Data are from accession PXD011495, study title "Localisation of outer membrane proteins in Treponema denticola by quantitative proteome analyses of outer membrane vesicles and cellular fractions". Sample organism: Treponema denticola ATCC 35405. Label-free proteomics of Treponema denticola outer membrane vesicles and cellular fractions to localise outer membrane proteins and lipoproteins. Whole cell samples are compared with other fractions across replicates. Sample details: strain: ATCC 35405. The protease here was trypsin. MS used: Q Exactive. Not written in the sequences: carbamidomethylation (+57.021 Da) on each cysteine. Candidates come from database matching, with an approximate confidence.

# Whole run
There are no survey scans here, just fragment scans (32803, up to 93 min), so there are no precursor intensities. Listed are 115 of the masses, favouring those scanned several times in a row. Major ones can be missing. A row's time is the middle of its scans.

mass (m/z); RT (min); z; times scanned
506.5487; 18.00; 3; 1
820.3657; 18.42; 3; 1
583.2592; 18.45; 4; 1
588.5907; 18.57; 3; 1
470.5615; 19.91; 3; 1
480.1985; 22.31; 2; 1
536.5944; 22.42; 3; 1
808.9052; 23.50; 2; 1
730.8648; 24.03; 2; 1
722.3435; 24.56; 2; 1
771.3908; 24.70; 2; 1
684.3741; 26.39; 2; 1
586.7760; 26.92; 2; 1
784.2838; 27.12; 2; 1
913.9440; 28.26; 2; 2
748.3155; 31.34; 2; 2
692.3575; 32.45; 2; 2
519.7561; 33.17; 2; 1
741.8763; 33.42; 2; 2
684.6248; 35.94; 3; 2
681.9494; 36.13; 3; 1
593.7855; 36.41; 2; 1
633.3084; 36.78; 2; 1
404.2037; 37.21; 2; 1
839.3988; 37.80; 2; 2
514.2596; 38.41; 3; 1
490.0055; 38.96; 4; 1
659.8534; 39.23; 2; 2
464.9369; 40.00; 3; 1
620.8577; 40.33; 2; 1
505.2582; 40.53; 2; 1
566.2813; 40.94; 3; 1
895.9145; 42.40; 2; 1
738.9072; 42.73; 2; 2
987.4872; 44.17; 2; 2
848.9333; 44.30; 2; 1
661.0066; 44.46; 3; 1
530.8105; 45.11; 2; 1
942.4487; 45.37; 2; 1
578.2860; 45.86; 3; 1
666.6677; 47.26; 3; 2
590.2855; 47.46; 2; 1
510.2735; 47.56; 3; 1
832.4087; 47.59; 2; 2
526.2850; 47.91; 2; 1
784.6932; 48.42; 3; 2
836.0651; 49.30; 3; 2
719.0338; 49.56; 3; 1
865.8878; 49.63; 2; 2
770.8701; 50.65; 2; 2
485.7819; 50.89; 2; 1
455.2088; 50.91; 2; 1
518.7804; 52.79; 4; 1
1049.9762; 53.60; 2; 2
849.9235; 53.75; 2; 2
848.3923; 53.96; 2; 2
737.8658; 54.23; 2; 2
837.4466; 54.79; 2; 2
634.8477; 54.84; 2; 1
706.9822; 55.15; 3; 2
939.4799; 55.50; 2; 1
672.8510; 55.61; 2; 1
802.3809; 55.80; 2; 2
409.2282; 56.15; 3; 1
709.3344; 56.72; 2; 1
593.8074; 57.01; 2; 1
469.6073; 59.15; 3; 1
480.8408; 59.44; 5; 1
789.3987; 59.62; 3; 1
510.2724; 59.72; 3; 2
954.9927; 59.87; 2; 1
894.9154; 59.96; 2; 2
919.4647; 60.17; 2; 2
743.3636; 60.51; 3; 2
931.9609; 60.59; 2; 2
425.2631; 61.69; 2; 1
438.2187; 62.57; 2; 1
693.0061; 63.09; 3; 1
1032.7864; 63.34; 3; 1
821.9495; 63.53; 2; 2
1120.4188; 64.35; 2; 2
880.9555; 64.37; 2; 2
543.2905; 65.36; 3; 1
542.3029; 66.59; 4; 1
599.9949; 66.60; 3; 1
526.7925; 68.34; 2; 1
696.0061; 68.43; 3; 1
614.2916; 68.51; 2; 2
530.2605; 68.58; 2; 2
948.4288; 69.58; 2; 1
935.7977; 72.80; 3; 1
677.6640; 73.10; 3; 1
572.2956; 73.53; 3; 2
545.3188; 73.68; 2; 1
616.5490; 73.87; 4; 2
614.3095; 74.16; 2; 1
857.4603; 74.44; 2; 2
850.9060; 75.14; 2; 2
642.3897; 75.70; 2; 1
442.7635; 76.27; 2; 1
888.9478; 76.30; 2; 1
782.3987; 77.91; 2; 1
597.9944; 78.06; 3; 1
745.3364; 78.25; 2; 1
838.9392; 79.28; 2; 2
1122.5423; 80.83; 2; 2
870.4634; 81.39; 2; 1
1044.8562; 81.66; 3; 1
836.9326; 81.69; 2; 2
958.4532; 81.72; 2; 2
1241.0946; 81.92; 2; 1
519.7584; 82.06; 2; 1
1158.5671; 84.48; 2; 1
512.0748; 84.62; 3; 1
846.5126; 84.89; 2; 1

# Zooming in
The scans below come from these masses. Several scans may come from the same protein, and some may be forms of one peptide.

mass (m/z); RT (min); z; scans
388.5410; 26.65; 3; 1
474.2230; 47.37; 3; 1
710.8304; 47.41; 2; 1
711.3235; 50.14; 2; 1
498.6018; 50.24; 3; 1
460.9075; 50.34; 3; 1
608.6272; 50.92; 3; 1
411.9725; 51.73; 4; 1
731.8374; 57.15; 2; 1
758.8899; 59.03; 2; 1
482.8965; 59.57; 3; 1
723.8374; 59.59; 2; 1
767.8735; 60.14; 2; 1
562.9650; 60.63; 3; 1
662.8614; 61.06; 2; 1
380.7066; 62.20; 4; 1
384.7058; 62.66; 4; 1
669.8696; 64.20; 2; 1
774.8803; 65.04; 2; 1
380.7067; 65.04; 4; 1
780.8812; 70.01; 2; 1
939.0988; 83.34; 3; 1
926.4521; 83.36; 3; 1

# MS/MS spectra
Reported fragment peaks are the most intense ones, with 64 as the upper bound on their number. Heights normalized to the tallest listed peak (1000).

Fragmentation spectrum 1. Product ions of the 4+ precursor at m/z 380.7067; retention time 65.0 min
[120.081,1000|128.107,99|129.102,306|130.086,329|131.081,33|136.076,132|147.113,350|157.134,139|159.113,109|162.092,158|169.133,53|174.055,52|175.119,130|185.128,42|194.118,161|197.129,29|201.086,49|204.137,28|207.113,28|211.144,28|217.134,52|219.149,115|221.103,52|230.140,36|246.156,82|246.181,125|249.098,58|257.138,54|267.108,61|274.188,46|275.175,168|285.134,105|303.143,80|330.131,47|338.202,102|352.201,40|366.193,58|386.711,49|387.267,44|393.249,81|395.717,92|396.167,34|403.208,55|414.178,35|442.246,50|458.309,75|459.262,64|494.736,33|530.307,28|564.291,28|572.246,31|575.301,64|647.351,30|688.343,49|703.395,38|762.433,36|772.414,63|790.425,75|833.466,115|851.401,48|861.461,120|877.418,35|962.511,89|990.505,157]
Candidate peptides:
#1 (+26)-LYRPFSAEHFVK - strong, 85%
From: Pyruvate ferredoxin/flavodoxin oxidoreductase family protein (TDE_0665, Q73PY0)
Fragment annotation: immonium F = 120.081, y(1) = 147.113, y(1)-17 = 130.086, y(1)-18 = 129.102, a(2) = 275.175, b(8) = 990.505, immonium Y = 136.076, y(2) = 246.181, b(7) = 861.461, a(7) = 833.466, internal HF = 285.134, b(6)^2+ = 395.717, a(8) = 962.511, y(3) = 393.249, b(6) = 790.425, b(6)-18 = 772.414, internal EH = 267.108, internal EH-18 = 249.098, internal HF-28 = 257.138, b(3)-17 = 442.246, internal AE = 201.086, b(6)-18^2+ = 386.711, b(5)^2+ = 352.201, b(5) = 703.395, a(6) = 762.433, b(3)^2+ = 230.140, internal EHF = 414.178, internal EHF-18 = 396.167, y(3)^2+ = 197.129, y(4) = 530.307, b(9)^2+ = 564.291

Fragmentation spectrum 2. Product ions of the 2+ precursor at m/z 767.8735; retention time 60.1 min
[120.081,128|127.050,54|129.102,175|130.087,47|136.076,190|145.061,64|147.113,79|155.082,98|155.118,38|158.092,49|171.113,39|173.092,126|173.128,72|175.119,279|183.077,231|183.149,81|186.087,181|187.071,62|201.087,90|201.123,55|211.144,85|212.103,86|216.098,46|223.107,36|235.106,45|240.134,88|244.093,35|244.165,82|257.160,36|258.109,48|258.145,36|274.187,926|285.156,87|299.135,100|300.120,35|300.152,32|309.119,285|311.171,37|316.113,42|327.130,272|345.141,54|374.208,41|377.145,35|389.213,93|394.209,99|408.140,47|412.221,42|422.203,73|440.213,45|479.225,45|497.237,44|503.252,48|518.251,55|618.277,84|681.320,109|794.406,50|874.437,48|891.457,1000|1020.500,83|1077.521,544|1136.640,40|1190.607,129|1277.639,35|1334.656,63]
Candidate peptides:
#1 EAGSLGEPLYEDVR - very strong, 99%
From: Pyruvate ferredoxin/flavodoxin oxidoreductase family protein (TDE_0665, Q73PY0)
Fragment annotation: y(7) = 891.457, y(2) = 274.187, y(9) = 1077.521, y(1) = 175.119, b(4)-18 = 327.130, b(2)-18 = 183.077, immonium Y = 136.076, y(10) = 1190.607, a(2) = 173.092, y(5) = 681.320, y(3) = 389.213, b(2) = 201.087, internal GSL-18 = 240.134, internal PL = 211.144, internal PLYED = 618.277, y(8) = 1020.500, internal PL-28 = 183.149, internal SL-28 = 173.128, internal GS = 145.061, y(12) = 1334.656, internal GE = 187.071, y(4) = 518.251, internal SL = 201.123, internal GS-18 = 127.050, b(4) = 345.141, y(6) = 794.406, y(1)-17 = 158.092, y(7)-17 = 874.437, b(3) = 258.109, internal EPLY = 503.252, internal YED = 408.140, internal AGS = 216.098, b(5)-18 = 440.213, b(6)-18 = 497.237, internal PLY = 374.208, internal LG = 171.113, y(2)-17 = 257.160, internal GSL = 258.145, y(11) = 1277.639

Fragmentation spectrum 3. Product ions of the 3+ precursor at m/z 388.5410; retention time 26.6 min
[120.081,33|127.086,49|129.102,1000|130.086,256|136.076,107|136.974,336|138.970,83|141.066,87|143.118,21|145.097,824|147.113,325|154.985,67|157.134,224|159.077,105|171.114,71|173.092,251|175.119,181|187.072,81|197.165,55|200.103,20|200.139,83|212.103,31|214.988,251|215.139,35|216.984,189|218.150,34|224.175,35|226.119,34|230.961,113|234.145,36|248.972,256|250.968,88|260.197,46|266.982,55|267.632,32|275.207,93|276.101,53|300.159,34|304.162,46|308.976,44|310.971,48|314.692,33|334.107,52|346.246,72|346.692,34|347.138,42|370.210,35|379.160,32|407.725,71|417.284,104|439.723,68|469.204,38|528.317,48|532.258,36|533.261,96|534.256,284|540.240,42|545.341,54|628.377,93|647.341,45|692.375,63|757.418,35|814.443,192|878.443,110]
Candidate peptides:
#1 TAIGEM(ox)QAAKK - very strong, 99%
From: Pyruvate ferredoxin/flavodoxin oxidoreductase family protein (TDE_0665, Q73PY0)
Fragment annotation: y(1)-18 = 129.102, a(2) = 145.097, y(1) = 147.113, y(1)-17 = 130.086, b(2) = 173.092, y(8)-64 = 814.443, y(8) = 878.443, y(4) = 417.284, y(6)-64 = 628.377, y(2) = 275.207, y(3) = 346.246, y(8)-64^2+ = 407.725, y(8)^2+ = 439.723, y(6) = 692.375, y(5) = 545.341, internal GEM(ox) = 334.107, y(5)-17 = 528.317, internal M(ox)QA = 347.138, y(7)-64 = 757.418, y(6)^2+ = 346.692, y(6)-64^2+ = 314.692

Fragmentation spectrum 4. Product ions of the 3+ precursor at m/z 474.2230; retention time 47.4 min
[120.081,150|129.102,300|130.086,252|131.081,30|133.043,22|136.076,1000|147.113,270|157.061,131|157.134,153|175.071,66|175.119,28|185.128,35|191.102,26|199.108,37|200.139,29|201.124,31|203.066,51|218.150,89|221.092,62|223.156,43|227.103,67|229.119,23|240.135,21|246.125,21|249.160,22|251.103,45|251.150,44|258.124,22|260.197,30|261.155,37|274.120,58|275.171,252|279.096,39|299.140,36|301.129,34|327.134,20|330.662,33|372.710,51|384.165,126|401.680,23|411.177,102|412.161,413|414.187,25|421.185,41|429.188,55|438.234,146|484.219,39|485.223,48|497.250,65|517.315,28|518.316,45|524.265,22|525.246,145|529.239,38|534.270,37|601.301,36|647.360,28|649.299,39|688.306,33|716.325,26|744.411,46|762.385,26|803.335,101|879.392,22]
Candidate peptides:
#1 QYHLYDYYGAK - very strong, 99%
From: Pyruvate ferredoxin/flavodoxin oxidoreductase family protein (TDE_0665, Q73PY0)
Fragment annotation: immonium Y = 136.076, b(3)-17 = 412.161, y(1)-18 = 129.102, y(1) = 147.113, y(1)-17 = 130.086, y(3) = 275.171, y(4) = 438.234, b(4)-17 = 525.246, b(3)-18 = 411.177, b(6)-17 = 803.335, y(2) = 218.150, internal YG = 221.092, b(2)-18 = 274.120, b(3) = 429.188, internal YD-28 = 251.103, internal HL = 251.150, internal HL-28 = 223.156, internal YD = 279.096, internal HLYD = 529.239, y(5) = 601.301, internal YY-28 = 299.140, internal YH = 301.129, b(5)-17 = 688.306, y(2)-17 = 201.124, y(2)-18 = 200.139, y(6) = 716.325, b(6)-18^2+ = 401.680, y(7) = 879.392, b(4)-18 = 524.265, internal YY = 327.134

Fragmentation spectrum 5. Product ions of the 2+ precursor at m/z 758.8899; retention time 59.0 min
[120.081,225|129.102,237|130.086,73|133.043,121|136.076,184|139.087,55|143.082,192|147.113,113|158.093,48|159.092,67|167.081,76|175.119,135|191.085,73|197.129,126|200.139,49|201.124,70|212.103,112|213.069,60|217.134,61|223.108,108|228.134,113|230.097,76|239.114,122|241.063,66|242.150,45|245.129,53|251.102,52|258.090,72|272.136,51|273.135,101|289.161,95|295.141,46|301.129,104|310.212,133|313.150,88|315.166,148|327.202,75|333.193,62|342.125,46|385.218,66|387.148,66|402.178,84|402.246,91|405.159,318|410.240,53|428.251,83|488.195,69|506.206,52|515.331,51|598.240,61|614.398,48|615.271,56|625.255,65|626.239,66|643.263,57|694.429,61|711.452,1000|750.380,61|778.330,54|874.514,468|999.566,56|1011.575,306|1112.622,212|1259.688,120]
Candidate peptides:
#1 CPFTHYPVIIGGR - very strong, 99%
From: Pyruvate ferredoxin/flavodoxin oxidoreductase family protein (TDE_0665, Q73PY0)
Fragment annotation: y(7) = 711.452, y(8) = 874.514, b(3) = 405.159, y(9) = 1011.575, immonium F = 120.081, y(10) = 1112.622, immonium Y = 136.076, y(1) = 175.119, internal PVI = 310.212, internal PV = 197.129, internal TH = 239.114, a(1) = 133.043, y(11) = 1259.688, internal IGG = 228.134, internal HY = 301.129, internal HY-28 = 273.135, y(3) = 289.161, y(4) = 402.246, internal THY = 402.178, a(2) = 230.097, b(2) = 258.090, b(4)-18 = 488.195, y(4)-17 = 385.218, b(3)-18 = 387.148, b(5)-18 = 625.255, p-17^2+ = 750.380, y(7)-17 = 694.429, internal PF-28 = 217.134, b(5) = 643.263, a(5) = 615.271, internal PF = 245.129, b(4) = 506.206, y(3)-17 = 272.136, y(5) = 515.331, y(1)-17 = 158.093, y(6) = 614.398

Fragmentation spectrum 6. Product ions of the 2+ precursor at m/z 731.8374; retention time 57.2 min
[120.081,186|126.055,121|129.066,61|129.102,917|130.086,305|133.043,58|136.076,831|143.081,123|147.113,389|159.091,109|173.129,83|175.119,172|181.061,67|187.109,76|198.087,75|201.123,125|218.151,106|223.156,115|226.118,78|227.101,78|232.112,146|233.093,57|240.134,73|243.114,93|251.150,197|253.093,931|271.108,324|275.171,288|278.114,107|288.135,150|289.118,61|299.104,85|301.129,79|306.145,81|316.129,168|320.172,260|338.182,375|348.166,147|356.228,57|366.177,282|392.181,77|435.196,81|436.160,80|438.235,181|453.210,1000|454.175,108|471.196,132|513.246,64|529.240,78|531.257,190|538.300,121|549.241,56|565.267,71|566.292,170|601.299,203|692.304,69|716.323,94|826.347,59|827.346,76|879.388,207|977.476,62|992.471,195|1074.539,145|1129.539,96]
Against scan 4, the neutral mass is about 42.01 Da heavier. The peaks in common include scan 4's y(1), y(2), y(3), y(4), y(5), y(6) and y(7). Moved by the same mass: that scan's b(3) to 471.196.
Candidate peptides:
#1 (ac)-QYHLYDYYGAK - moderate, 70%
From: Pyruvate ferredoxin/flavodoxin oxidoreductase family protein (TDE_0665, Q73PY0), if the peptide is right
Fragment annotation: y(1)-18 = 129.102, immonium Y = 136.076, y(1) = 147.113, y(1)-17 = 130.086, y(3) = 275.171, y(7) = 879.388, y(5) = 601.299, y(8) = 992.471, y(4) = 438.235, b(2)-18 = 316.129, b(3) = 471.196, y(2)-17 = 201.123, a(1) = 143.081, b(3)-17 = 454.175, y(2) = 218.151, y(9) = 1129.539, y(6) = 716.323, a(2) = 306.145, internal HLYD = 529.240, internal LYD = 392.181, y(9)^2+ = 565.267

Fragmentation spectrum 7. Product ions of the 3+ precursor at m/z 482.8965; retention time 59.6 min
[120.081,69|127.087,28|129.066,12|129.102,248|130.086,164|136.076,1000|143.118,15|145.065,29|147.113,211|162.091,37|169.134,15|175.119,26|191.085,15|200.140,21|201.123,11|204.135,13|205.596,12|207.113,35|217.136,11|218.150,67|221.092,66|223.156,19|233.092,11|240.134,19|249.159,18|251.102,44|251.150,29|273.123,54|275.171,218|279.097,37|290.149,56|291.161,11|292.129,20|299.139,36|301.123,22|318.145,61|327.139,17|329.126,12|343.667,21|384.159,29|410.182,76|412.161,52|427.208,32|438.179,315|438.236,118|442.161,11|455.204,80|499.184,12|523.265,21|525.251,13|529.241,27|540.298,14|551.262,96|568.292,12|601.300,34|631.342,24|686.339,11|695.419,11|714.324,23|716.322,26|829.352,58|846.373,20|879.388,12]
Relative to scan 4, the neutral mass is about 26.02 Da heavier. Recurring here: that scan's y(1), y(2), y(3), y(4), y(5), y(6) and y(7). Moved by the same mass: that scan's b(3) to 455.204.
Candidate peptides:
#1 (+26)-QYHLYDYYGAK - weak, 55%
From: Pyruvate ferredoxin/flavodoxin oxidoreductase family protein (TDE_0665, Q73PY0), if the peptide is right
Fragment annotation: immonium Y = 136.076, b(3)-17 = 438.179, y(1)-18 = 129.102, y(3) = 275.171, y(1) = 147.113, y(1)-17 = 130.086, y(4) = 438.236, b(4)-17 = 551.262, b(3) = 455.204, y(2) = 218.150, internal YG = 221.092, b(2) = 318.145, b(6)-17 = 829.352, a(2) = 290.149, internal YD-28 = 251.102, internal YD = 279.097, y(5) = 601.300, a(3) = 427.208, internal YYG = 384.159, internal HL = 251.150, a(1) = 127.087, internal HLYD = 529.241, y(6) = 716.322, b(5)-17 = 714.324, y(2)-18 = 200.140, internal YGA = 292.129, b(6) = 846.373, internal HL-28 = 223.156, b(4) = 568.292, internal GA = 129.066, internal DYYG = 499.184, y(7) = 879.388, y(2)-17 = 201.123, internal YDY = 442.161

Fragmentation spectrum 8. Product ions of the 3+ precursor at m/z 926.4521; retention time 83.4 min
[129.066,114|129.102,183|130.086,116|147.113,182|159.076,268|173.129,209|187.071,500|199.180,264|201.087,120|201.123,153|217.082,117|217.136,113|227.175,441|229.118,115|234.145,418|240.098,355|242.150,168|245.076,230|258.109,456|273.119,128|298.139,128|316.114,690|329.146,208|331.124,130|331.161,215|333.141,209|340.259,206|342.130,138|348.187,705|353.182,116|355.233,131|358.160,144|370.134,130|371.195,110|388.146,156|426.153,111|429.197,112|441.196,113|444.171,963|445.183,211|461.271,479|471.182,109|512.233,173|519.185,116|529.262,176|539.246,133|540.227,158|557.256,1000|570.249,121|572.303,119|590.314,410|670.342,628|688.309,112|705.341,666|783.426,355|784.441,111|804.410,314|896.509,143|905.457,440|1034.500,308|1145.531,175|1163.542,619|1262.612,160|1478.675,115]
Candidate peptides:
#1 DAEQIIILMGSGADTVEETVDELNSK - very strong, 99%
From: Pyruvate ferredoxin/flavodoxin oxidoreductase family protein (TDE_0665, Q73PY0)
Fragment annotation: b(5) = 557.256, b(4) = 444.171, y(3) = 348.187, b(3) = 316.114, y(6) = 705.341, b(6) = 670.342, y(10) = 1163.542, b(2) = 187.071, y(4) = 461.271, internal EQ = 258.109, internal II = 227.175, y(8) = 905.457, y(2) = 234.145, y(5) = 590.314, b(7) = 783.426, internal EQ-18 = 240.098, y(7) = 804.410, y(9) = 1034.500, a(2) = 159.076, internal II-28 = 199.180, internal DE = 245.076, y(3)-17 = 331.161, internal TV-28 = 173.129, internal AEQ = 329.146, internal III = 340.259, y(1)-18 = 129.102, y(1) = 147.113, a(5) = 529.262, y(10)-18 = 1145.531, internal QI = 242.150, y(11) = 1262.612, b(5)-17 = 540.227, internal TV = 201.123, internal VEE = 358.160, b(8) = 896.509, b(5)-18 = 539.246, internal QII = 355.233, internal SGAD = 331.124, internal GSGA = 273.119, internal AE = 201.087, y(5)-18 = 572.303, internal DT = 217.082, internal EQI-18 = 353.182, y(1)-17 = 130.086, y(13) = 1478.675, internal VE = 229.118, internal GA = 129.066, y(6)-17 = 688.309, internal EQI = 371.195

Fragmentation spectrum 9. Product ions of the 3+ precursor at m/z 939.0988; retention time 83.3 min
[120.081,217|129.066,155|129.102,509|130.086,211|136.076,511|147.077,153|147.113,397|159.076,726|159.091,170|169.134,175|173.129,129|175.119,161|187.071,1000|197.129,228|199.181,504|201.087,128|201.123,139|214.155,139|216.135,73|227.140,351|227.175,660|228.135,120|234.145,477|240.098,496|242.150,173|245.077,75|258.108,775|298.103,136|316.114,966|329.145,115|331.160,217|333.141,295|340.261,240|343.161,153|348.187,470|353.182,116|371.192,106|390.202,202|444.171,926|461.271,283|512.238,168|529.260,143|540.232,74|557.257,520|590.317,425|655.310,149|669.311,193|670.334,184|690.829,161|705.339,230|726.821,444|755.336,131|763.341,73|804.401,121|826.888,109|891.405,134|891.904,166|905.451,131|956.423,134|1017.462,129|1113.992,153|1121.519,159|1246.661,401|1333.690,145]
Against scan 8, the neutral mass is about 37.94 Da heavier. The peaks in common include that scan's y(1), y(2), y(3), y(4), y(5), y(6), y(7) and y(8).
Candidate peptides:
#1 DAEQIIILMGSGADTVEETVDELNSK with a calcium ion in place of two protons (+37.947 Da); the site is not settled - strong, 90%
From: Pyruvate ferredoxin/flavodoxin oxidoreductase family protein (TDE_0665, Q73PY0)
Fragment annotation: b(2) = 187.071, b(3) = 316.114, b(4) = 444.171, internal EQ = 258.108, a(2) = 159.076, internal II = 227.175, b(5) = 557.257, y(1)-18 = 129.102, internal II-28 = 199.181, internal EQ-18 = 240.098, y(2) = 234.145, y(3) = 348.187, y(5) = 590.317, y(1) = 147.113, y(4) = 461.271, internal III = 340.261, y(6) = 705.339, y(3)-17 = 331.160, y(1)-17 = 130.086, b(6) = 670.334, internal QI = 242.150, y(21)-17^2+ = 1121.519, internal GA = 129.066, a(5) = 529.260, internal QI-28 = 214.155, internal TV = 201.123, b(3)-18 = 298.103, y(8) = 905.451, internal TV-28 = 173.129, y(9)-17 = 1017.462, internal AE = 201.087, y(7) = 804.401, internal LN = 228.135, internal EQI-18 = 353.182, internal AEQ = 329.145, internal EQI = 371.192, internal DE = 245.077, b(5)-17 = 540.232, y(2)-18 = 216.135

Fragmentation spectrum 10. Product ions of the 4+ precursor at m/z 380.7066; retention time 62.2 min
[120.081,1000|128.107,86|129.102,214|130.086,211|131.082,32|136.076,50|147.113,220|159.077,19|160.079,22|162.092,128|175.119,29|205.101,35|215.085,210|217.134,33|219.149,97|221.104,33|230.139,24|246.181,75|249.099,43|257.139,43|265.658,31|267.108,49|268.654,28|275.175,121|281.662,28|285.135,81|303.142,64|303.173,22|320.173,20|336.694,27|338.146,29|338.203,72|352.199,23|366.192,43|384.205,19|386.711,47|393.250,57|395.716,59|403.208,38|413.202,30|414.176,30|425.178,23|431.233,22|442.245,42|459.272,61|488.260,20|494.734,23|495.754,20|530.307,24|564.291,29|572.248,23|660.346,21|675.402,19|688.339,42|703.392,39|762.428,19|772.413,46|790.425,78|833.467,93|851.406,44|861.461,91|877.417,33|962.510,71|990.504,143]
Same precursor as scan 1, but 3 min earlier. The peaks in common include that scan's b(6)^2+, b(7), b(8), b(9)^2+, y(1), y(2), y(3) and y(4).
Candidate peptides:
#1 (+26)-LYRPFSAEHFVK - strong, 85%
From: Pyruvate ferredoxin/flavodoxin oxidoreductase family protein (TDE_0665, Q73PY0)
Fragment annotation: immonium F = 120.081, y(1) = 147.113, y(1)-18 = 129.102, y(1)-17 = 130.086, b(8) = 990.504, a(2) = 275.175, a(7) = 833.467, b(7) = 861.461, internal HF = 285.135, b(6) = 790.425, y(2) = 246.181, a(8) = 962.510, b(3) = 459.272, b(6)^2+ = 395.716, y(3) = 393.250, immonium Y = 136.076, internal EH = 267.108, b(6)-18^2+ = 386.711, b(6)-18 = 772.413, internal HF-28 = 257.139, internal EH-18 = 249.099, b(3)-17 = 442.245, b(5) = 703.392, internal SA-28 = 131.082, y(4)^2+ = 265.658, internal EHF = 414.176, b(9)^2+ = 564.291, internal AEH = 338.146, y(4) = 530.307, b(3)^2+ = 230.139, internal SAEH = 425.178, b(5)^2+ = 352.199, b(2) = 303.173, b(7)^2+ = 431.233, internal YR = 320.173, b(8)^2+ = 495.754, internal RPFS = 488.260, a(5) = 675.402, a(6) = 762.428, internal SA = 159.077, internal HFV = 384.205

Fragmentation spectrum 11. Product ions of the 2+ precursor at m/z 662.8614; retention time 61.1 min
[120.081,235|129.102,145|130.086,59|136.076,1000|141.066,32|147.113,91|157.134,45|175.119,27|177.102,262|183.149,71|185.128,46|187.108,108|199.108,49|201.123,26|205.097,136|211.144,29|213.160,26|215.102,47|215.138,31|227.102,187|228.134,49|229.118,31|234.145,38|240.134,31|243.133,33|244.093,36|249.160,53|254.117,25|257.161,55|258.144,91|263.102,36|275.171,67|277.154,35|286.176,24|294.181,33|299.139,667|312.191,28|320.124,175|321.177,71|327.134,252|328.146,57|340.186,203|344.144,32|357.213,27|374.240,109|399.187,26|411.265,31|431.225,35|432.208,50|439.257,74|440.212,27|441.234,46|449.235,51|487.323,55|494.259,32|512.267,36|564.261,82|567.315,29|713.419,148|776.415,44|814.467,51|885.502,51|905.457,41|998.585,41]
Candidate peptides:
#1 YYLATPEIVQK - very strong, 99%
From: Pyruvate ferredoxin/flavodoxin oxidoreductase family protein (TDE_0665, Q73PY0)
Fragment annotation: immonium Y = 136.076, a(2) = 299.139, b(2) = 327.134, internal PEI = 340.186, internal PE = 227.102, y(6) = 713.419, y(1)-18 = 129.102, y(3) = 374.240, y(1) = 147.113, y(2)-17 = 258.144, internal PEIV = 439.257, y(2) = 275.171, y(1)-17 = 130.086, y(2)-18 = 257.161, y(4) = 487.323, internal YL-28 = 249.160, y(8) = 885.502, y(7) = 814.467, internal TP = 199.108, internal VQ = 228.134, internal TPEI = 441.234, internal LA = 185.128, internal LA-28 = 157.134, y(9) = 998.585, internal YL = 277.154, internal EI = 243.133, internal EI-28 = 215.138, internal PEIVQ = 567.315, y(6)^2+ = 357.213, internal ATPE = 399.187, internal IV = 213.160, internal LAT = 286.176
Likely co-fragmented peptide: GFDVELVDQSSK, 2+, precursor 662.32. Ions: b(2) = 205.097, y(2) = 234.145, b(3) = 320.124, y(3) = 321.177, y(4) = 449.235, y(5) = 564.261, y(7) = 776.415, y(8) = 905.457

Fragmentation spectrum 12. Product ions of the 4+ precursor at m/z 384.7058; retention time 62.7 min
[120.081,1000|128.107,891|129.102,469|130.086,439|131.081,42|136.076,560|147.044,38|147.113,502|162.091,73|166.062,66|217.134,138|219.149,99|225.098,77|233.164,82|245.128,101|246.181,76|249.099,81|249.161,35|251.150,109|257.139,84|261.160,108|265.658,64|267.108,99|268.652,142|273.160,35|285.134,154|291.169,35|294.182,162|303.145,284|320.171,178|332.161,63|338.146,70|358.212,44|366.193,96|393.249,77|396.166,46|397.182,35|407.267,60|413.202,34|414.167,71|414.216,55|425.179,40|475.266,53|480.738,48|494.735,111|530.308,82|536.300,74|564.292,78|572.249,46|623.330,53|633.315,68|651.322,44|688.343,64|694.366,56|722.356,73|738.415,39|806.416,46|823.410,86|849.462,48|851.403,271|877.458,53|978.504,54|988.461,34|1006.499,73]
Compared with scan 1, this peptide measures about 16.00 Da heavier. Shared peaks include that scan's y(1), y(2), y(3) and y(4). Shifted by that mass: that scan's b(6) to 806.416, b(7) to 877.458, b(8) to 1006.499.
Candidate peptides:
#1 (ac)-LYRPFSAEHFVK - strong, 85%
From: Pyruvate ferredoxin/flavodoxin oxidoreductase family protein (TDE_0665, Q73PY0)
Fragment annotation: immonium F = 120.081, a(1) = 128.107, immonium Y = 136.076, y(1) = 147.113, y(1)-18 = 129.102, y(1)-17 = 130.086, internal YR = 320.171, internal HF = 285.134, internal PF-28 = 217.134, internal PF = 245.128, internal EH = 267.108, internal HF-28 = 257.139, y(4) = 530.308, internal EH-18 = 249.099, internal YRPF = 564.292, y(3) = 393.249, y(2) = 246.181, b(8) = 1006.499, internal AEH = 338.146, y(4)^2+ = 265.658, internal PFS = 332.161, a(8) = 978.504, b(3) = 475.266, b(7) = 877.458, a(7) = 849.462, b(6) = 806.416, internal SAEH = 425.179, a(2) = 291.169

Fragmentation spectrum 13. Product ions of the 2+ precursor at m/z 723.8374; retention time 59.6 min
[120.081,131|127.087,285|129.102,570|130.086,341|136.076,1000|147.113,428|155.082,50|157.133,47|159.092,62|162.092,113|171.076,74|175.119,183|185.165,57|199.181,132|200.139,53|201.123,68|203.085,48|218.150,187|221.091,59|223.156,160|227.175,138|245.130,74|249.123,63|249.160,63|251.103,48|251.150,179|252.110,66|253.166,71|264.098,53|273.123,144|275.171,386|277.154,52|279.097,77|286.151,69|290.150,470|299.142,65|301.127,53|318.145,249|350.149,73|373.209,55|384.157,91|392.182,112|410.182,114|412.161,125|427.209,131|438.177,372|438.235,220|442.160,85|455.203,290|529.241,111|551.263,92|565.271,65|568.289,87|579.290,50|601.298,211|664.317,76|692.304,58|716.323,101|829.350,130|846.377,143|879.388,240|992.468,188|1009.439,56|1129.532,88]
Relative to scan 4, the neutral mass is about 26.01 Da heavier. The peaks in common include scan 4's y(1), y(2), y(3), y(4), y(5), y(6) and y(7). Moved by the same mass: that scan's b(3) to 455.203.
Candidate peptides:
#1 (+26)-QYHLYDYYGAK - strong, 85%
From: Pyruvate ferredoxin/flavodoxin oxidoreductase family protein (TDE_0665, Q73PY0)
Fragment annotation: immonium Y = 136.076, y(1)-18 = 129.102, a(2) = 290.150, y(1) = 147.113, y(3) = 275.171, b(3)-17 = 438.177, y(1)-17 = 130.086, b(3) = 455.203, a(1) = 127.087, b(2) = 318.145, y(7) = 879.388, y(4) = 438.235, y(5) = 601.298, y(8) = 992.468, y(2) = 218.150, internal HL = 251.150, internal HL-28 = 223.156, b(6) = 846.377, a(3) = 427.209, b(6)-17 = 829.350, internal LYD = 392.182, internal HLYD = 529.241, y(6) = 716.323, b(4)-17 = 551.263, internal YYG = 384.157, y(9) = 1129.532, b(4) = 568.289, internal YDY = 442.160, internal YD = 279.097, y(6)-17^2+ = 350.149, y(2)-17 = 201.123, y(9)^2+ = 565.271, internal LY-28 = 249.160, internal YG = 221.091, b(7) = 1009.439, y(2)-18 = 200.139, internal YH = 301.127, internal LY = 277.154, b(1) = 155.082, internal YD-28 = 251.103

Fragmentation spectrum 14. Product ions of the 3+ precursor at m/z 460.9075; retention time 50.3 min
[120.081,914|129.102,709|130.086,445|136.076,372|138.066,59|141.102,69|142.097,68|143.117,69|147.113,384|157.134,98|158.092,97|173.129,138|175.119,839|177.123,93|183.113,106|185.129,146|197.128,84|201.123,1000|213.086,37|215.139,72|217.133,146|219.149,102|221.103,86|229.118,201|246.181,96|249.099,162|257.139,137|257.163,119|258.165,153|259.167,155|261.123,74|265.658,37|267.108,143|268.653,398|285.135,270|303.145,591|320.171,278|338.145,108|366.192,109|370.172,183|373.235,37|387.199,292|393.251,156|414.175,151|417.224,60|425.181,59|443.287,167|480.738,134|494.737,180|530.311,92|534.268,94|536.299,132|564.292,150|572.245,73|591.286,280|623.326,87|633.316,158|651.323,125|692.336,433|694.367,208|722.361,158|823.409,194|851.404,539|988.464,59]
Compared with scan 10, the neutral mass is about 139.10 Da lighter. Shared peaks include scan 10's y(1), y(2), y(3), y(4) and y(4)^2+. Shifted by that mass: that scan's b(3) to 320.171 (b(2) here), b(5) to 564.292 (b(4) here), b(6) to 651.323 (b(5) here), b(7) to 722.361 (b(6) here), b(8) to 851.404 (b(7) here).
Candidate peptides:
#1 YRPFSAEHFVK - very strong, 99%
From: Pyruvate ferredoxin/flavodoxin oxidoreductase family protein (TDE_0665, Q73PY0)
Fragment annotation: immonium F = 120.081, y(1)-18 = 129.102, b(2)-17 = 303.145, b(7) = 851.404, y(1)-17 = 130.086, y(1) = 147.113, immonium Y = 136.076, b(2) = 320.171, a(6) = 694.367, a(7) = 823.409, b(8)^2+ = 494.737, b(5)-18 = 633.316, b(6) = 722.361, y(3) = 393.251, internal EHF = 414.175, b(4) = 564.292, a(4) = 536.299, b(5) = 651.323, internal AEH = 338.145, y(2) = 246.181, y(4) = 530.311, a(5) = 623.326, y(3)^2+ = 197.128, b(3) = 417.224, b(8) = 988.464, internal SAEH = 425.181, y(4)^2+ = 265.658

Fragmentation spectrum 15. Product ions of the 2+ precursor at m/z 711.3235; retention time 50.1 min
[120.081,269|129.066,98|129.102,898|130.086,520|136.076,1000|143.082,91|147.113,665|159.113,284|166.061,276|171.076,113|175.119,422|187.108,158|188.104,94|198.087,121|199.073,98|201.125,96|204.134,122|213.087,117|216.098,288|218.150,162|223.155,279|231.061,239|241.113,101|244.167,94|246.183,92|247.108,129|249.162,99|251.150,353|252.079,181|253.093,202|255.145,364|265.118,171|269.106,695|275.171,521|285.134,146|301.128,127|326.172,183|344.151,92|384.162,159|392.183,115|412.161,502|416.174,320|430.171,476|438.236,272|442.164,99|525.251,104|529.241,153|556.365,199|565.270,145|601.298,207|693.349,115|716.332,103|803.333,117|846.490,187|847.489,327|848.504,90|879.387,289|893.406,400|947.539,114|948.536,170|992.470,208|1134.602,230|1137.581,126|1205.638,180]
Compared with scan 4, the neutral mass is about 0.99 Da heavier. Shared peaks include that scan's y(1), y(2), y(3), y(4), y(5), y(6) and y(7). Moved by the same mass: that scan's b(3) to 430.171.
Candidate peptides:
#1 Q(deam)YHLYDYYGAK - very strong, 98%
From: Pyruvate ferredoxin/flavodoxin oxidoreductase family protein (TDE_0665, Q73PY0)
Fragment annotation: immonium Y = 136.076, y(1)-18 = 129.102, y(1) = 147.113, y(3) = 275.171, y(1)-17 = 130.086, b(3)-18 = 412.161, b(3) = 430.171, y(7) = 879.387, y(4) = 438.236, y(8) = 992.470, y(5) = 601.298, a(2) = 265.118, y(2) = 218.150, internal HLYD = 529.241, y(9)^2+ = 565.270, b(6)-18 = 803.333, internal LYD = 392.183, b(4)-18 = 525.251, y(6) = 716.332, internal YDY = 442.164, y(2)-17 = 201.125

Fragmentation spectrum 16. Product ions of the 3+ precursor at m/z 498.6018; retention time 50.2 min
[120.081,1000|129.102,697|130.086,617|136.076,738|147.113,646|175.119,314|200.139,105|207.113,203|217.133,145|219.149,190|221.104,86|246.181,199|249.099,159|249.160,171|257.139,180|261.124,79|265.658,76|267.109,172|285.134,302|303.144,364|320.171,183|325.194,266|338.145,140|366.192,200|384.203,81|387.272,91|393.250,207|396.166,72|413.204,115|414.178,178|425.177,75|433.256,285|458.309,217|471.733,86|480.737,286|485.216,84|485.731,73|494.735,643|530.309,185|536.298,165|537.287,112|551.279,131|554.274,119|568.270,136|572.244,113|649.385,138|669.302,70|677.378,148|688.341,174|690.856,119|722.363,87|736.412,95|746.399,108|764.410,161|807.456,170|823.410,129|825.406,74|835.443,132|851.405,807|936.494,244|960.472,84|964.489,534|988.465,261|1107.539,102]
Against scan 10, the neutral mass is about 26.01 Da lighter. Recurring here: that scan's y(1), y(2) and y(3). Shifted by that mass, divided by the ion's charge: that scan's b(3) to 433.256, b(3)^2+ to 217.133, b(5) to 677.378, b(6) to 764.410, b(7) to 835.443.
Candidate peptides:
#1 LYRPFSAEHFVK - very strong, 99%
From: Pyruvate ferredoxin/flavodoxin oxidoreductase family protein (TDE_0665, Q73PY0)
Fragment annotation: immonium F = 120.081, immonium Y = 136.076, y(1)-18 = 129.102, y(1) = 147.113, y(1)-17 = 130.086, b(8) = 964.489, b(3) = 433.256, a(8) = 936.494, y(3) = 393.250, y(2) = 246.181, b(4) = 530.309, internal EHF = 414.178, a(2) = 249.160, a(7) = 807.456, b(6) = 764.410, b(5) = 677.378, b(3)^2+ = 217.133, internal AEH = 338.145, a(5) = 649.385, b(7) = 835.443, b(9)^2+ = 551.279, y(11)^2+ = 690.856, b(6)-18 = 746.399, a(6) = 736.412, internal AEHF = 485.216, internal HFV = 384.203, b(4)^2+ = 265.658, internal SAEH = 425.177, internal EHF-18 = 396.166, internal PFSAEH = 669.302

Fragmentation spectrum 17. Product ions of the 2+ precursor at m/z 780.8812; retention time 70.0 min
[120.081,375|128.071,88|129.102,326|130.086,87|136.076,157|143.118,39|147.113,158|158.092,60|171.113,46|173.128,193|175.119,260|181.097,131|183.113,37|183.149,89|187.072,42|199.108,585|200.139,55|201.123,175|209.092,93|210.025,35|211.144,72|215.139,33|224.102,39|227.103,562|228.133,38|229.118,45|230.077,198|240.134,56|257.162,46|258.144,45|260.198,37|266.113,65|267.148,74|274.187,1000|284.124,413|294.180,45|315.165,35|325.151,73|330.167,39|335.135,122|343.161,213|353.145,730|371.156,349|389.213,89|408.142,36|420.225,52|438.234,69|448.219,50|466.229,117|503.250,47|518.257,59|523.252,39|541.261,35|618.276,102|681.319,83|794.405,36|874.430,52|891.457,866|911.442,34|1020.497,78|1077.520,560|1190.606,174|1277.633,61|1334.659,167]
Relative to scan 2, this peptide measures about 26.02 Da heavier. The peaks in common include scan 2's y(5), y(6), y(7), y(8), y(9), y(10), y(11) and y(12). Moved by the same mass: scan 2's b(2) to 227.103, b(3) to 284.124, b(4) to 371.156.
Candidate peptides:
#1 (+26)-EAGSLGEPLYEDVR - strong, 85%
From: Pyruvate ferredoxin/flavodoxin oxidoreductase family protein (TDE_0665, Q73PY0)
Fragment annotation: y(2) = 274.187, y(7) = 891.457, b(4)-18 = 353.145, a(2) = 199.108, b(2) = 227.103, y(9) = 1077.520, b(3) = 284.124, b(4) = 371.156, y(1) = 175.119, a(4) = 343.161, internal SL-28 = 173.128, internal SL = 201.123, y(10) = 1190.606, y(12) = 1334.659, immonium Y = 136.076, b(5)-18 = 466.229, internal PLYED = 618.276, b(2)-18 = 209.092, y(3) = 389.213, internal PL-28 = 183.149, a(1) = 128.071, y(5) = 681.319, y(8) = 1020.497, internal PL = 211.144, b(3)-18 = 266.113, y(11) = 1277.633, y(1)-17 = 158.092, y(4) = 518.257, internal GSL-18 = 240.134, y(7)-17 = 874.430, internal EPLY = 503.250, internal LG = 171.113, y(2)-17 = 257.162, internal GSL = 258.144, internal GE = 187.072, internal LG-28 = 143.118, b(6)-18 = 523.252, internal SL-18 = 183.113, internal YED = 408.142, y(6) = 794.405, b(6) = 541.261, internal GSLG = 315.165

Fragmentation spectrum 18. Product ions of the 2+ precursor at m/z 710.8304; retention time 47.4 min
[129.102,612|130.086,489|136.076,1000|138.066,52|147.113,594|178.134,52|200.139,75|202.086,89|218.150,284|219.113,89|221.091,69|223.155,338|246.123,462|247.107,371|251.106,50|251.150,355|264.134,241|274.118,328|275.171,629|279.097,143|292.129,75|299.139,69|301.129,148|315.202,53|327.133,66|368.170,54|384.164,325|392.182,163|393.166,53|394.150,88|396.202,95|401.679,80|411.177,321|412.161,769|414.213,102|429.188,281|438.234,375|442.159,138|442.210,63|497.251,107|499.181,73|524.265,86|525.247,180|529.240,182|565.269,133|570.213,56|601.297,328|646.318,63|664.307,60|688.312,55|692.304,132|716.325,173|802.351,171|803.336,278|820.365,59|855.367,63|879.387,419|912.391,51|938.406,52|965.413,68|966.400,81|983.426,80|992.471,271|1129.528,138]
The same neutral mass as scan 4, in a different charge state and at about the same time. The peaks in common include that scan's b(3), y(1), y(2), y(3), y(4), y(5), y(6) and y(7).
Candidate peptides:
#1 QYHLYDYYGAK - very strong, 99%
From: Pyruvate ferredoxin/flavodoxin oxidoreductase family protein (TDE_0665, Q73PY0)
Fragment annotation: immonium Y = 136.076, b(3)-17 = 412.161, y(3) = 275.171, y(1)-18 = 129.102, y(1) = 147.113, y(1)-17 = 130.086, y(7) = 879.387, y(4) = 438.234, internal HL = 251.150, internal HL-28 = 223.155, b(2)-18 = 274.118, y(5) = 601.297, b(3)-18 = 411.177, y(2) = 218.150, b(3) = 429.188, b(6)-17 = 803.336, y(8) = 992.471, a(2) = 264.134, internal HLYD = 529.240, b(4)-17 = 525.247, y(6) = 716.325, b(6)-18 = 802.351, internal LYD = 392.182, internal YH = 301.129, internal YD = 279.097, internal YDY = 442.159, y(9) = 1129.528, y(9)^2+ = 565.269, internal YHL = 414.213, b(4)-18 = 524.265, b(7)-17 = 966.400, b(7) = 983.426, b(6)-18^2+ = 401.679, b(2) = 292.129, y(2)-18 = 200.139, internal DYYG = 499.181, internal YG = 221.091, internal YY-28 = 299.139, b(7)-18 = 965.413, internal YY = 327.133, b(6) = 820.365, b(5)-17 = 688.312

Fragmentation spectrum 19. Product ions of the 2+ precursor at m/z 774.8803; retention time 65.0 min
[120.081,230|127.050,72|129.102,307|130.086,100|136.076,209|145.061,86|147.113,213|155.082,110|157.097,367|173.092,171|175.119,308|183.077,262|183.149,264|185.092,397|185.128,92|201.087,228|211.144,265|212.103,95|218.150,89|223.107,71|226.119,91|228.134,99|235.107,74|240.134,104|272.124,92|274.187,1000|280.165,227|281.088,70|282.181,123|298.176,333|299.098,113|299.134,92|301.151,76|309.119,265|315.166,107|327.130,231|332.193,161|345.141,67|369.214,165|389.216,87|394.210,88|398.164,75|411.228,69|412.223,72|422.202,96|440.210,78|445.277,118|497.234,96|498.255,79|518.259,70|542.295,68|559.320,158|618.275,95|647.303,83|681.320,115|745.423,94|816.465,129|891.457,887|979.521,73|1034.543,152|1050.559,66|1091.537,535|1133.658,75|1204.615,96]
Compared with scan 2, the neutral mass is about 14.01 Da heavier. Recurring here: scan 2's b(2), b(4), y(1), y(2), y(3), y(4), y(5) and y(7). Shifted by that mass: scan 2's y(9) to 1091.537, y(10) to 1204.615.
Candidate peptides:
#1 EAGSLGE(me)PLYEDVR - strong, 90%
From: Pyruvate ferredoxin/flavodoxin oxidoreductase family protein (TDE_0665, Q73PY0)
Fragment annotation: y(2) = 274.187, y(7) = 891.457, y(9) = 1091.537, y(1) = 175.119, internal PL = 211.144, internal PL-28 = 183.149, b(2)-18 = 183.077, b(4)-18 = 327.130, b(2) = 201.087, immonium Y = 136.076, a(2) = 173.092, y(5) = 681.320, internal GSLG = 315.166, b(6)-18 = 497.234, y(10) = 1204.615, internal PLYED = 618.275, y(3) = 389.216, internal GS = 145.061, b(5)-18 = 440.210, internal GS-18 = 127.050, y(4) = 518.259, b(4) = 345.141

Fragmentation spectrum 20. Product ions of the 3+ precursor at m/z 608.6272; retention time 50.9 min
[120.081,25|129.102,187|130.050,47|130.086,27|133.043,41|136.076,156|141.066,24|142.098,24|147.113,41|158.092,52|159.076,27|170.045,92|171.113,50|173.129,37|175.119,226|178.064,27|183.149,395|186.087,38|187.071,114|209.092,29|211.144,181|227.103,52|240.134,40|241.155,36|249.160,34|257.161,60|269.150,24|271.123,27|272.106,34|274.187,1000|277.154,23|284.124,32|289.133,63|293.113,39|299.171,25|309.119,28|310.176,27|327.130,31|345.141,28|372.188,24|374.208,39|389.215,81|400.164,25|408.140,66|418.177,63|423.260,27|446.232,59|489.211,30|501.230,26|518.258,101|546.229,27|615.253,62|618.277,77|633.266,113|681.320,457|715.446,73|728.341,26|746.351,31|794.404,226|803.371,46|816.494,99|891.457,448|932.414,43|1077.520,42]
Candidate peptides:
#1 CKEAGSLGEPLYEDVR selected as M+1 - very strong, 99%
From: Pyruvate ferredoxin/flavodoxin oxidoreductase family protein (TDE_0665, Q73PY0)
Fragment annotation: y(2) = 274.187, y(5) = 681.320, y(7) = 891.457, internal PL-28 = 183.149, y(6) = 794.404, y(1) = 175.119, internal PL = 211.144, immonium Y = 136.076, internal GE = 187.071, b(6) = 633.266, y(4) = 518.258, y(3) = 389.215, internal PLYED = 618.277, internal YED = 408.140, b(2) = 289.133, b(3) = 418.177, b(6)-18 = 615.253, y(2)-17 = 257.161, y(7)^2+ = 446.232, y(1)-17 = 158.092, internal EP = 227.103, internal LG = 171.113, b(8) = 803.371, b(9) = 932.414, y(9) = 1077.520, a(1) = 133.043, internal YE = 293.113, internal PLY = 374.208, internal LY-28 = 249.160, b(2)-17 = 272.106, internal GEP = 284.124, b(7) = 746.351, b(4) = 489.211, internal EP-18 = 209.092, internal EAGS = 345.141, b(5) = 546.229, b(2)-18 = 271.123, internal GE-28 = 159.076, y(4)-17 = 501.230, b(7)-18 = 728.341, b(3)-18 = 400.164, y(3)-17 = 372.188, internal LY = 277.154

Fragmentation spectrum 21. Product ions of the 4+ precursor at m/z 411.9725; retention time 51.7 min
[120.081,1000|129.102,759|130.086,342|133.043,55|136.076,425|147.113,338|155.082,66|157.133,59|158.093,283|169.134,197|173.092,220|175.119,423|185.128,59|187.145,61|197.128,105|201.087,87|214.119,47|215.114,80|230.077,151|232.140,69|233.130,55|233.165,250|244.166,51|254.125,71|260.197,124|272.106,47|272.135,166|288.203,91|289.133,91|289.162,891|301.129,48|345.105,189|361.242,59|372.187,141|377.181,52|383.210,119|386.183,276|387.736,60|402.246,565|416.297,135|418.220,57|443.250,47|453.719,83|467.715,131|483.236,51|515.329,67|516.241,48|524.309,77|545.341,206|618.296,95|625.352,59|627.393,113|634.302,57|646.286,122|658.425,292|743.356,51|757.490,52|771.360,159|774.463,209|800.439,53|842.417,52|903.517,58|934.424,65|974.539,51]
Relative to scan 5, this peptide measures about 128.10 Da heavier. The peaks in common include scan 5's y(1), y(3), y(4) and y(5). Moved by the same mass: that scan's b(2) to 386.183 (b(3) here), b(4) to 634.302 (b(5) here), b(5) to 771.360 (b(6) here).
Candidate peptides:
#1 KCPFTHYPVIIGGR - very strong, 99%
From: Pyruvate ferredoxin/flavodoxin oxidoreductase family protein (TDE_0665, Q73PY0)
Fragment annotation: immonium F = 120.081, y(3) = 289.162, y(4) = 402.246, immonium Y = 136.076, y(1) = 175.119, y(1)-17 = 158.093, b(3) = 386.183, internal PV-28 = 169.134, y(3)-17 = 272.135, b(6) = 771.360, b(7)^2+ = 467.715, internal PV = 197.128, b(2) = 289.133, y(2)-17 = 215.114, y(2) = 232.140, y(5) = 515.329, b(7) = 934.424, b(5) = 634.302, immonium C(cam) = 133.043, b(6)-18^2+ = 377.181, internal PFTHYP = 743.356, internal PFTH = 483.236, b(8)^2+ = 516.241, internal HY = 301.129, b(2)-17 = 272.106

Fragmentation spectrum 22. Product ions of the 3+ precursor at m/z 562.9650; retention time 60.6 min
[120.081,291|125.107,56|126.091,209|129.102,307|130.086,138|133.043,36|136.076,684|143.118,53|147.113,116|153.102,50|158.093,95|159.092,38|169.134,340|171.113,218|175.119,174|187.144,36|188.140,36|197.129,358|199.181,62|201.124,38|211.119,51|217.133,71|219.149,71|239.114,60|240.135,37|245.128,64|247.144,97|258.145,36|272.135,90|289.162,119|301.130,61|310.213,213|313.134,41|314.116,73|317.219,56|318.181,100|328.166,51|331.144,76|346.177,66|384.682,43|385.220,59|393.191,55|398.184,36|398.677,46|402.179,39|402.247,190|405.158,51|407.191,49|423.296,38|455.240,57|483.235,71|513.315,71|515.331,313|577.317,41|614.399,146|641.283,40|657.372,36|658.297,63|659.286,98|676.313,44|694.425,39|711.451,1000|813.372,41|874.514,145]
Against scan 21, the neutral mass is about 42.01 Da heavier. Recurring here: that scan's y(1), y(3), y(4) and y(5). Moved by the same mass: that scan's b(2) to 331.144, b(5) to 676.313, b(6) to 813.372.
Candidate peptides:
#1 (ac)-KCPFTHYPVIIGGR - strong, 90%
From: Pyruvate ferredoxin/flavodoxin oxidoreductase family protein (TDE_0665, Q73PY0)
Fragment annotation: y(7) = 711.451, immonium Y = 136.076, internal PV = 197.129, internal PV-28 = 169.134, y(5) = 515.331, immonium F = 120.081, b(1) = 171.113, internal PVI = 310.213, y(4) = 402.247, y(1) = 175.119, y(6) = 614.399, y(8) = 874.514, y(3) = 289.162, b(5)-17 = 659.286, y(1)-17 = 158.093, y(3)-17 = 272.135, b(2) = 331.144, b(2)-17 = 314.116, internal PF-28 = 217.133, internal PFTH = 483.235, internal PFT = 346.177, internal PF = 245.128, b(5)-18 = 658.297, internal HY = 301.130, internal TH = 239.114, y(4)-17 = 385.220, a(1) = 143.118, internal PFT-18 = 328.166, internal TH-28 = 211.119, internal CPF = 405.158, b(6)^2+ = 407.191, b(6)-17^2+ = 398.677, b(5) = 676.313, b(2)-18 = 313.134, b(6) = 813.372, y(7)-17 = 694.425, internal THY = 402.179, internal PVII = 423.296, b(6)-18^2+ = 398.184, immonium C(cam) = 133.043

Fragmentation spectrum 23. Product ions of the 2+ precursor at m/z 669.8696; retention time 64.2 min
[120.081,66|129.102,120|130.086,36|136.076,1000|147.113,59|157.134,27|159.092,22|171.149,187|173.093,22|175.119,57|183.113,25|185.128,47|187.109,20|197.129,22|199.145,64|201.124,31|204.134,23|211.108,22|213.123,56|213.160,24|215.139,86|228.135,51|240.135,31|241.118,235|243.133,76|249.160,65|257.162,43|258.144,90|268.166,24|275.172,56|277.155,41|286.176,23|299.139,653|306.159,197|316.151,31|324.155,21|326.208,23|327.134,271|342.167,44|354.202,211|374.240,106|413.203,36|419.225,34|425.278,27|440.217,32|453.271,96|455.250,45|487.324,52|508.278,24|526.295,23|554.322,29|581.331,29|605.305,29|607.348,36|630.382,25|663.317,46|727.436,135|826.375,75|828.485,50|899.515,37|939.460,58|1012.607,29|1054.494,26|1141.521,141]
Against scan 11, this peptide measures about 14.02 Da heavier. The peaks in common include scan 11's b(2), y(1), y(2), y(3) and y(4). Shifted by that mass: scan 11's y(6) to 727.436, y(7) to 828.485, y(8) to 899.515, y(9) to 1012.607.
Candidate peptides:
#1 YYLATPE(me)IVQK - strong, 90%
From: Pyruvate ferredoxin/flavodoxin oxidoreductase family protein (TDE_0665, Q73PY0)
Fragment annotation: immonium Y = 136.076, a(2) = 299.139, b(2) = 327.134, internal PE(me) = 241.118, internal PE(me)I = 354.202, y(6) = 727.436, y(1)-18 = 129.102, y(3) = 374.240, internal PE(me)IV = 453.271, y(2)-17 = 258.144, internal YL-28 = 249.160, y(1) = 147.113, internal PE(me)-28 = 213.123, y(2) = 275.172, y(4) = 487.324, internal VQ = 228.135, y(7) = 828.485, internal LA = 185.128, internal TPE(me)I = 455.250, internal TPE(me) = 342.167, y(2)-18 = 257.162, internal YL = 277.155, y(8) = 899.515, internal ATPE(me) = 413.203, y(1)-17 = 130.086, b(3) = 440.217, y(9) = 1012.607, internal PE(me)IVQ = 581.331, internal LA-28 = 157.134, y(5) = 630.382, internal LAT-18 = 268.166, internal IV = 213.160, internal LAT = 286.176, internal AT = 173.093, internal TPE(me)-18 = 324.155

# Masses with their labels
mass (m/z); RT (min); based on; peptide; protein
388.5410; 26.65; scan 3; TAIGEM(ox)QAAKK; Pyruvate ferredoxin/flavodoxin oxidoreductase family protein (Q73PY0)
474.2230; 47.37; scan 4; QYHLYDYYGAK; Pyruvate ferredoxin/flavodoxin oxidoreductase family protein (Q73PY0)
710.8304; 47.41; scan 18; QYHLYDYYGAK; Pyruvate ferredoxin/flavodoxin oxidoreductase family protein (Q73PY0)
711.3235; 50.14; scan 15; Q(deam)YHLYDYYGAK; Pyruvate ferredoxin/flavodoxin oxidoreductase family protein (Q73PY0)
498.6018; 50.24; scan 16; LYRPFSAEHFVK; Pyruvate ferredoxin/flavodoxin oxidoreductase family protein (Q73PY0)
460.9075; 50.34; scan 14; YRPFSAEHFVK; Pyruvate ferredoxin/flavodoxin oxidoreductase family protein (Q73PY0)
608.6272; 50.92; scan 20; CKEAGSLGEPLYEDVR selected as M+1; Pyruvate ferredoxin/flavodoxin oxidoreductase family protein (Q73PY0)
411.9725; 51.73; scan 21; KCPFTHYPVIIGGR; Pyruvate ferredoxin/flavodoxin oxidoreductase family protein (Q73PY0)
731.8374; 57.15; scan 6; (ac)-QYHLYDYYGAK (uncertain); Pyruvate ferredoxin/flavodoxin oxidoreductase family protein (Q73PY0), if the peptide is right
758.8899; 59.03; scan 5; CPFTHYPVIIGGR; Pyruvate ferredoxin/flavodoxin oxidoreductase family protein (Q73PY0)
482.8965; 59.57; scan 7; (+26)-QYHLYDYYGAK (uncertain); Pyruvate ferredoxin/flavodoxin oxidoreductase family protein (Q73PY0), if the peptide is right
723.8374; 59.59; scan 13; (+26)-QYHLYDYYGAK; Pyruvate ferredoxin/flavodoxin oxidoreductase family protein (Q73PY0)
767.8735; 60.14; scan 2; EAGSLGEPLYEDVR; Pyruvate ferredoxin/flavodoxin oxidoreductase family protein (Q73PY0)
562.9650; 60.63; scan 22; (ac)-KCPFTHYPVIIGGR; Pyruvate ferredoxin/flavodoxin oxidoreductase family protein (Q73PY0)
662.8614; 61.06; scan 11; YYLATPEIVQK; Pyruvate ferredoxin/flavodoxin oxidoreductase family protein (Q73PY0)
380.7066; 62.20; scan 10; (+26)-LYRPFSAEHFVK; Pyruvate ferredoxin/flavodoxin oxidoreductase family protein (Q73PY0)
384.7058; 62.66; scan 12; (ac)-LYRPFSAEHFVK; Pyruvate ferredoxin/flavodoxin oxidoreductase family protein (Q73PY0)
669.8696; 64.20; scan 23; YYLATPE(me)IVQK; Pyruvate ferredoxin/flavodoxin oxidoreductase family protein (Q73PY0)
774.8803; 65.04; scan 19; EAGSLGE(me)PLYEDVR; Pyruvate ferredoxin/flavodoxin oxidoreductase family protein (Q73PY0)
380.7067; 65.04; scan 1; (+26)-LYRPFSAEHFVK; Pyruvate ferredoxin/flavodoxin oxidoreductase family protein (Q73PY0)
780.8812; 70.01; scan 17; (+26)-EAGSLGEPLYEDVR; Pyruvate ferredoxin/flavodoxin oxidoreductase family protein (Q73PY0)
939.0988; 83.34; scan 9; DAEQIIILMGSGADTVEETVDELNSK with a calcium ion in place of two protons (+37.947 Da); the site is not settled; Pyruvate ferredoxin/flavodoxin oxidoreductase family protein (Q73PY0)
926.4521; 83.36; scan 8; DAEQIIILMGSGADTVEETVDELNSK; Pyruvate ferredoxin/flavodoxin oxidoreductase family protein (Q73PY0)

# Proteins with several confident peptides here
- Scans 1, 2, 3, 4, 5, 8, 9, 10, 11, 12, 13, 14, 15, 16, 17, 18, 19, 20, 21, 22 and 23: 10 peptides of Pyruvate ferredoxin/flavodoxin oxidoreductase family protein (TDE_0665, Q73PY0). These scans cover residues 237-247, 259-295, 306-317 and 332-371 of its 1186 residues. Scans 6 and 7 may belong here too.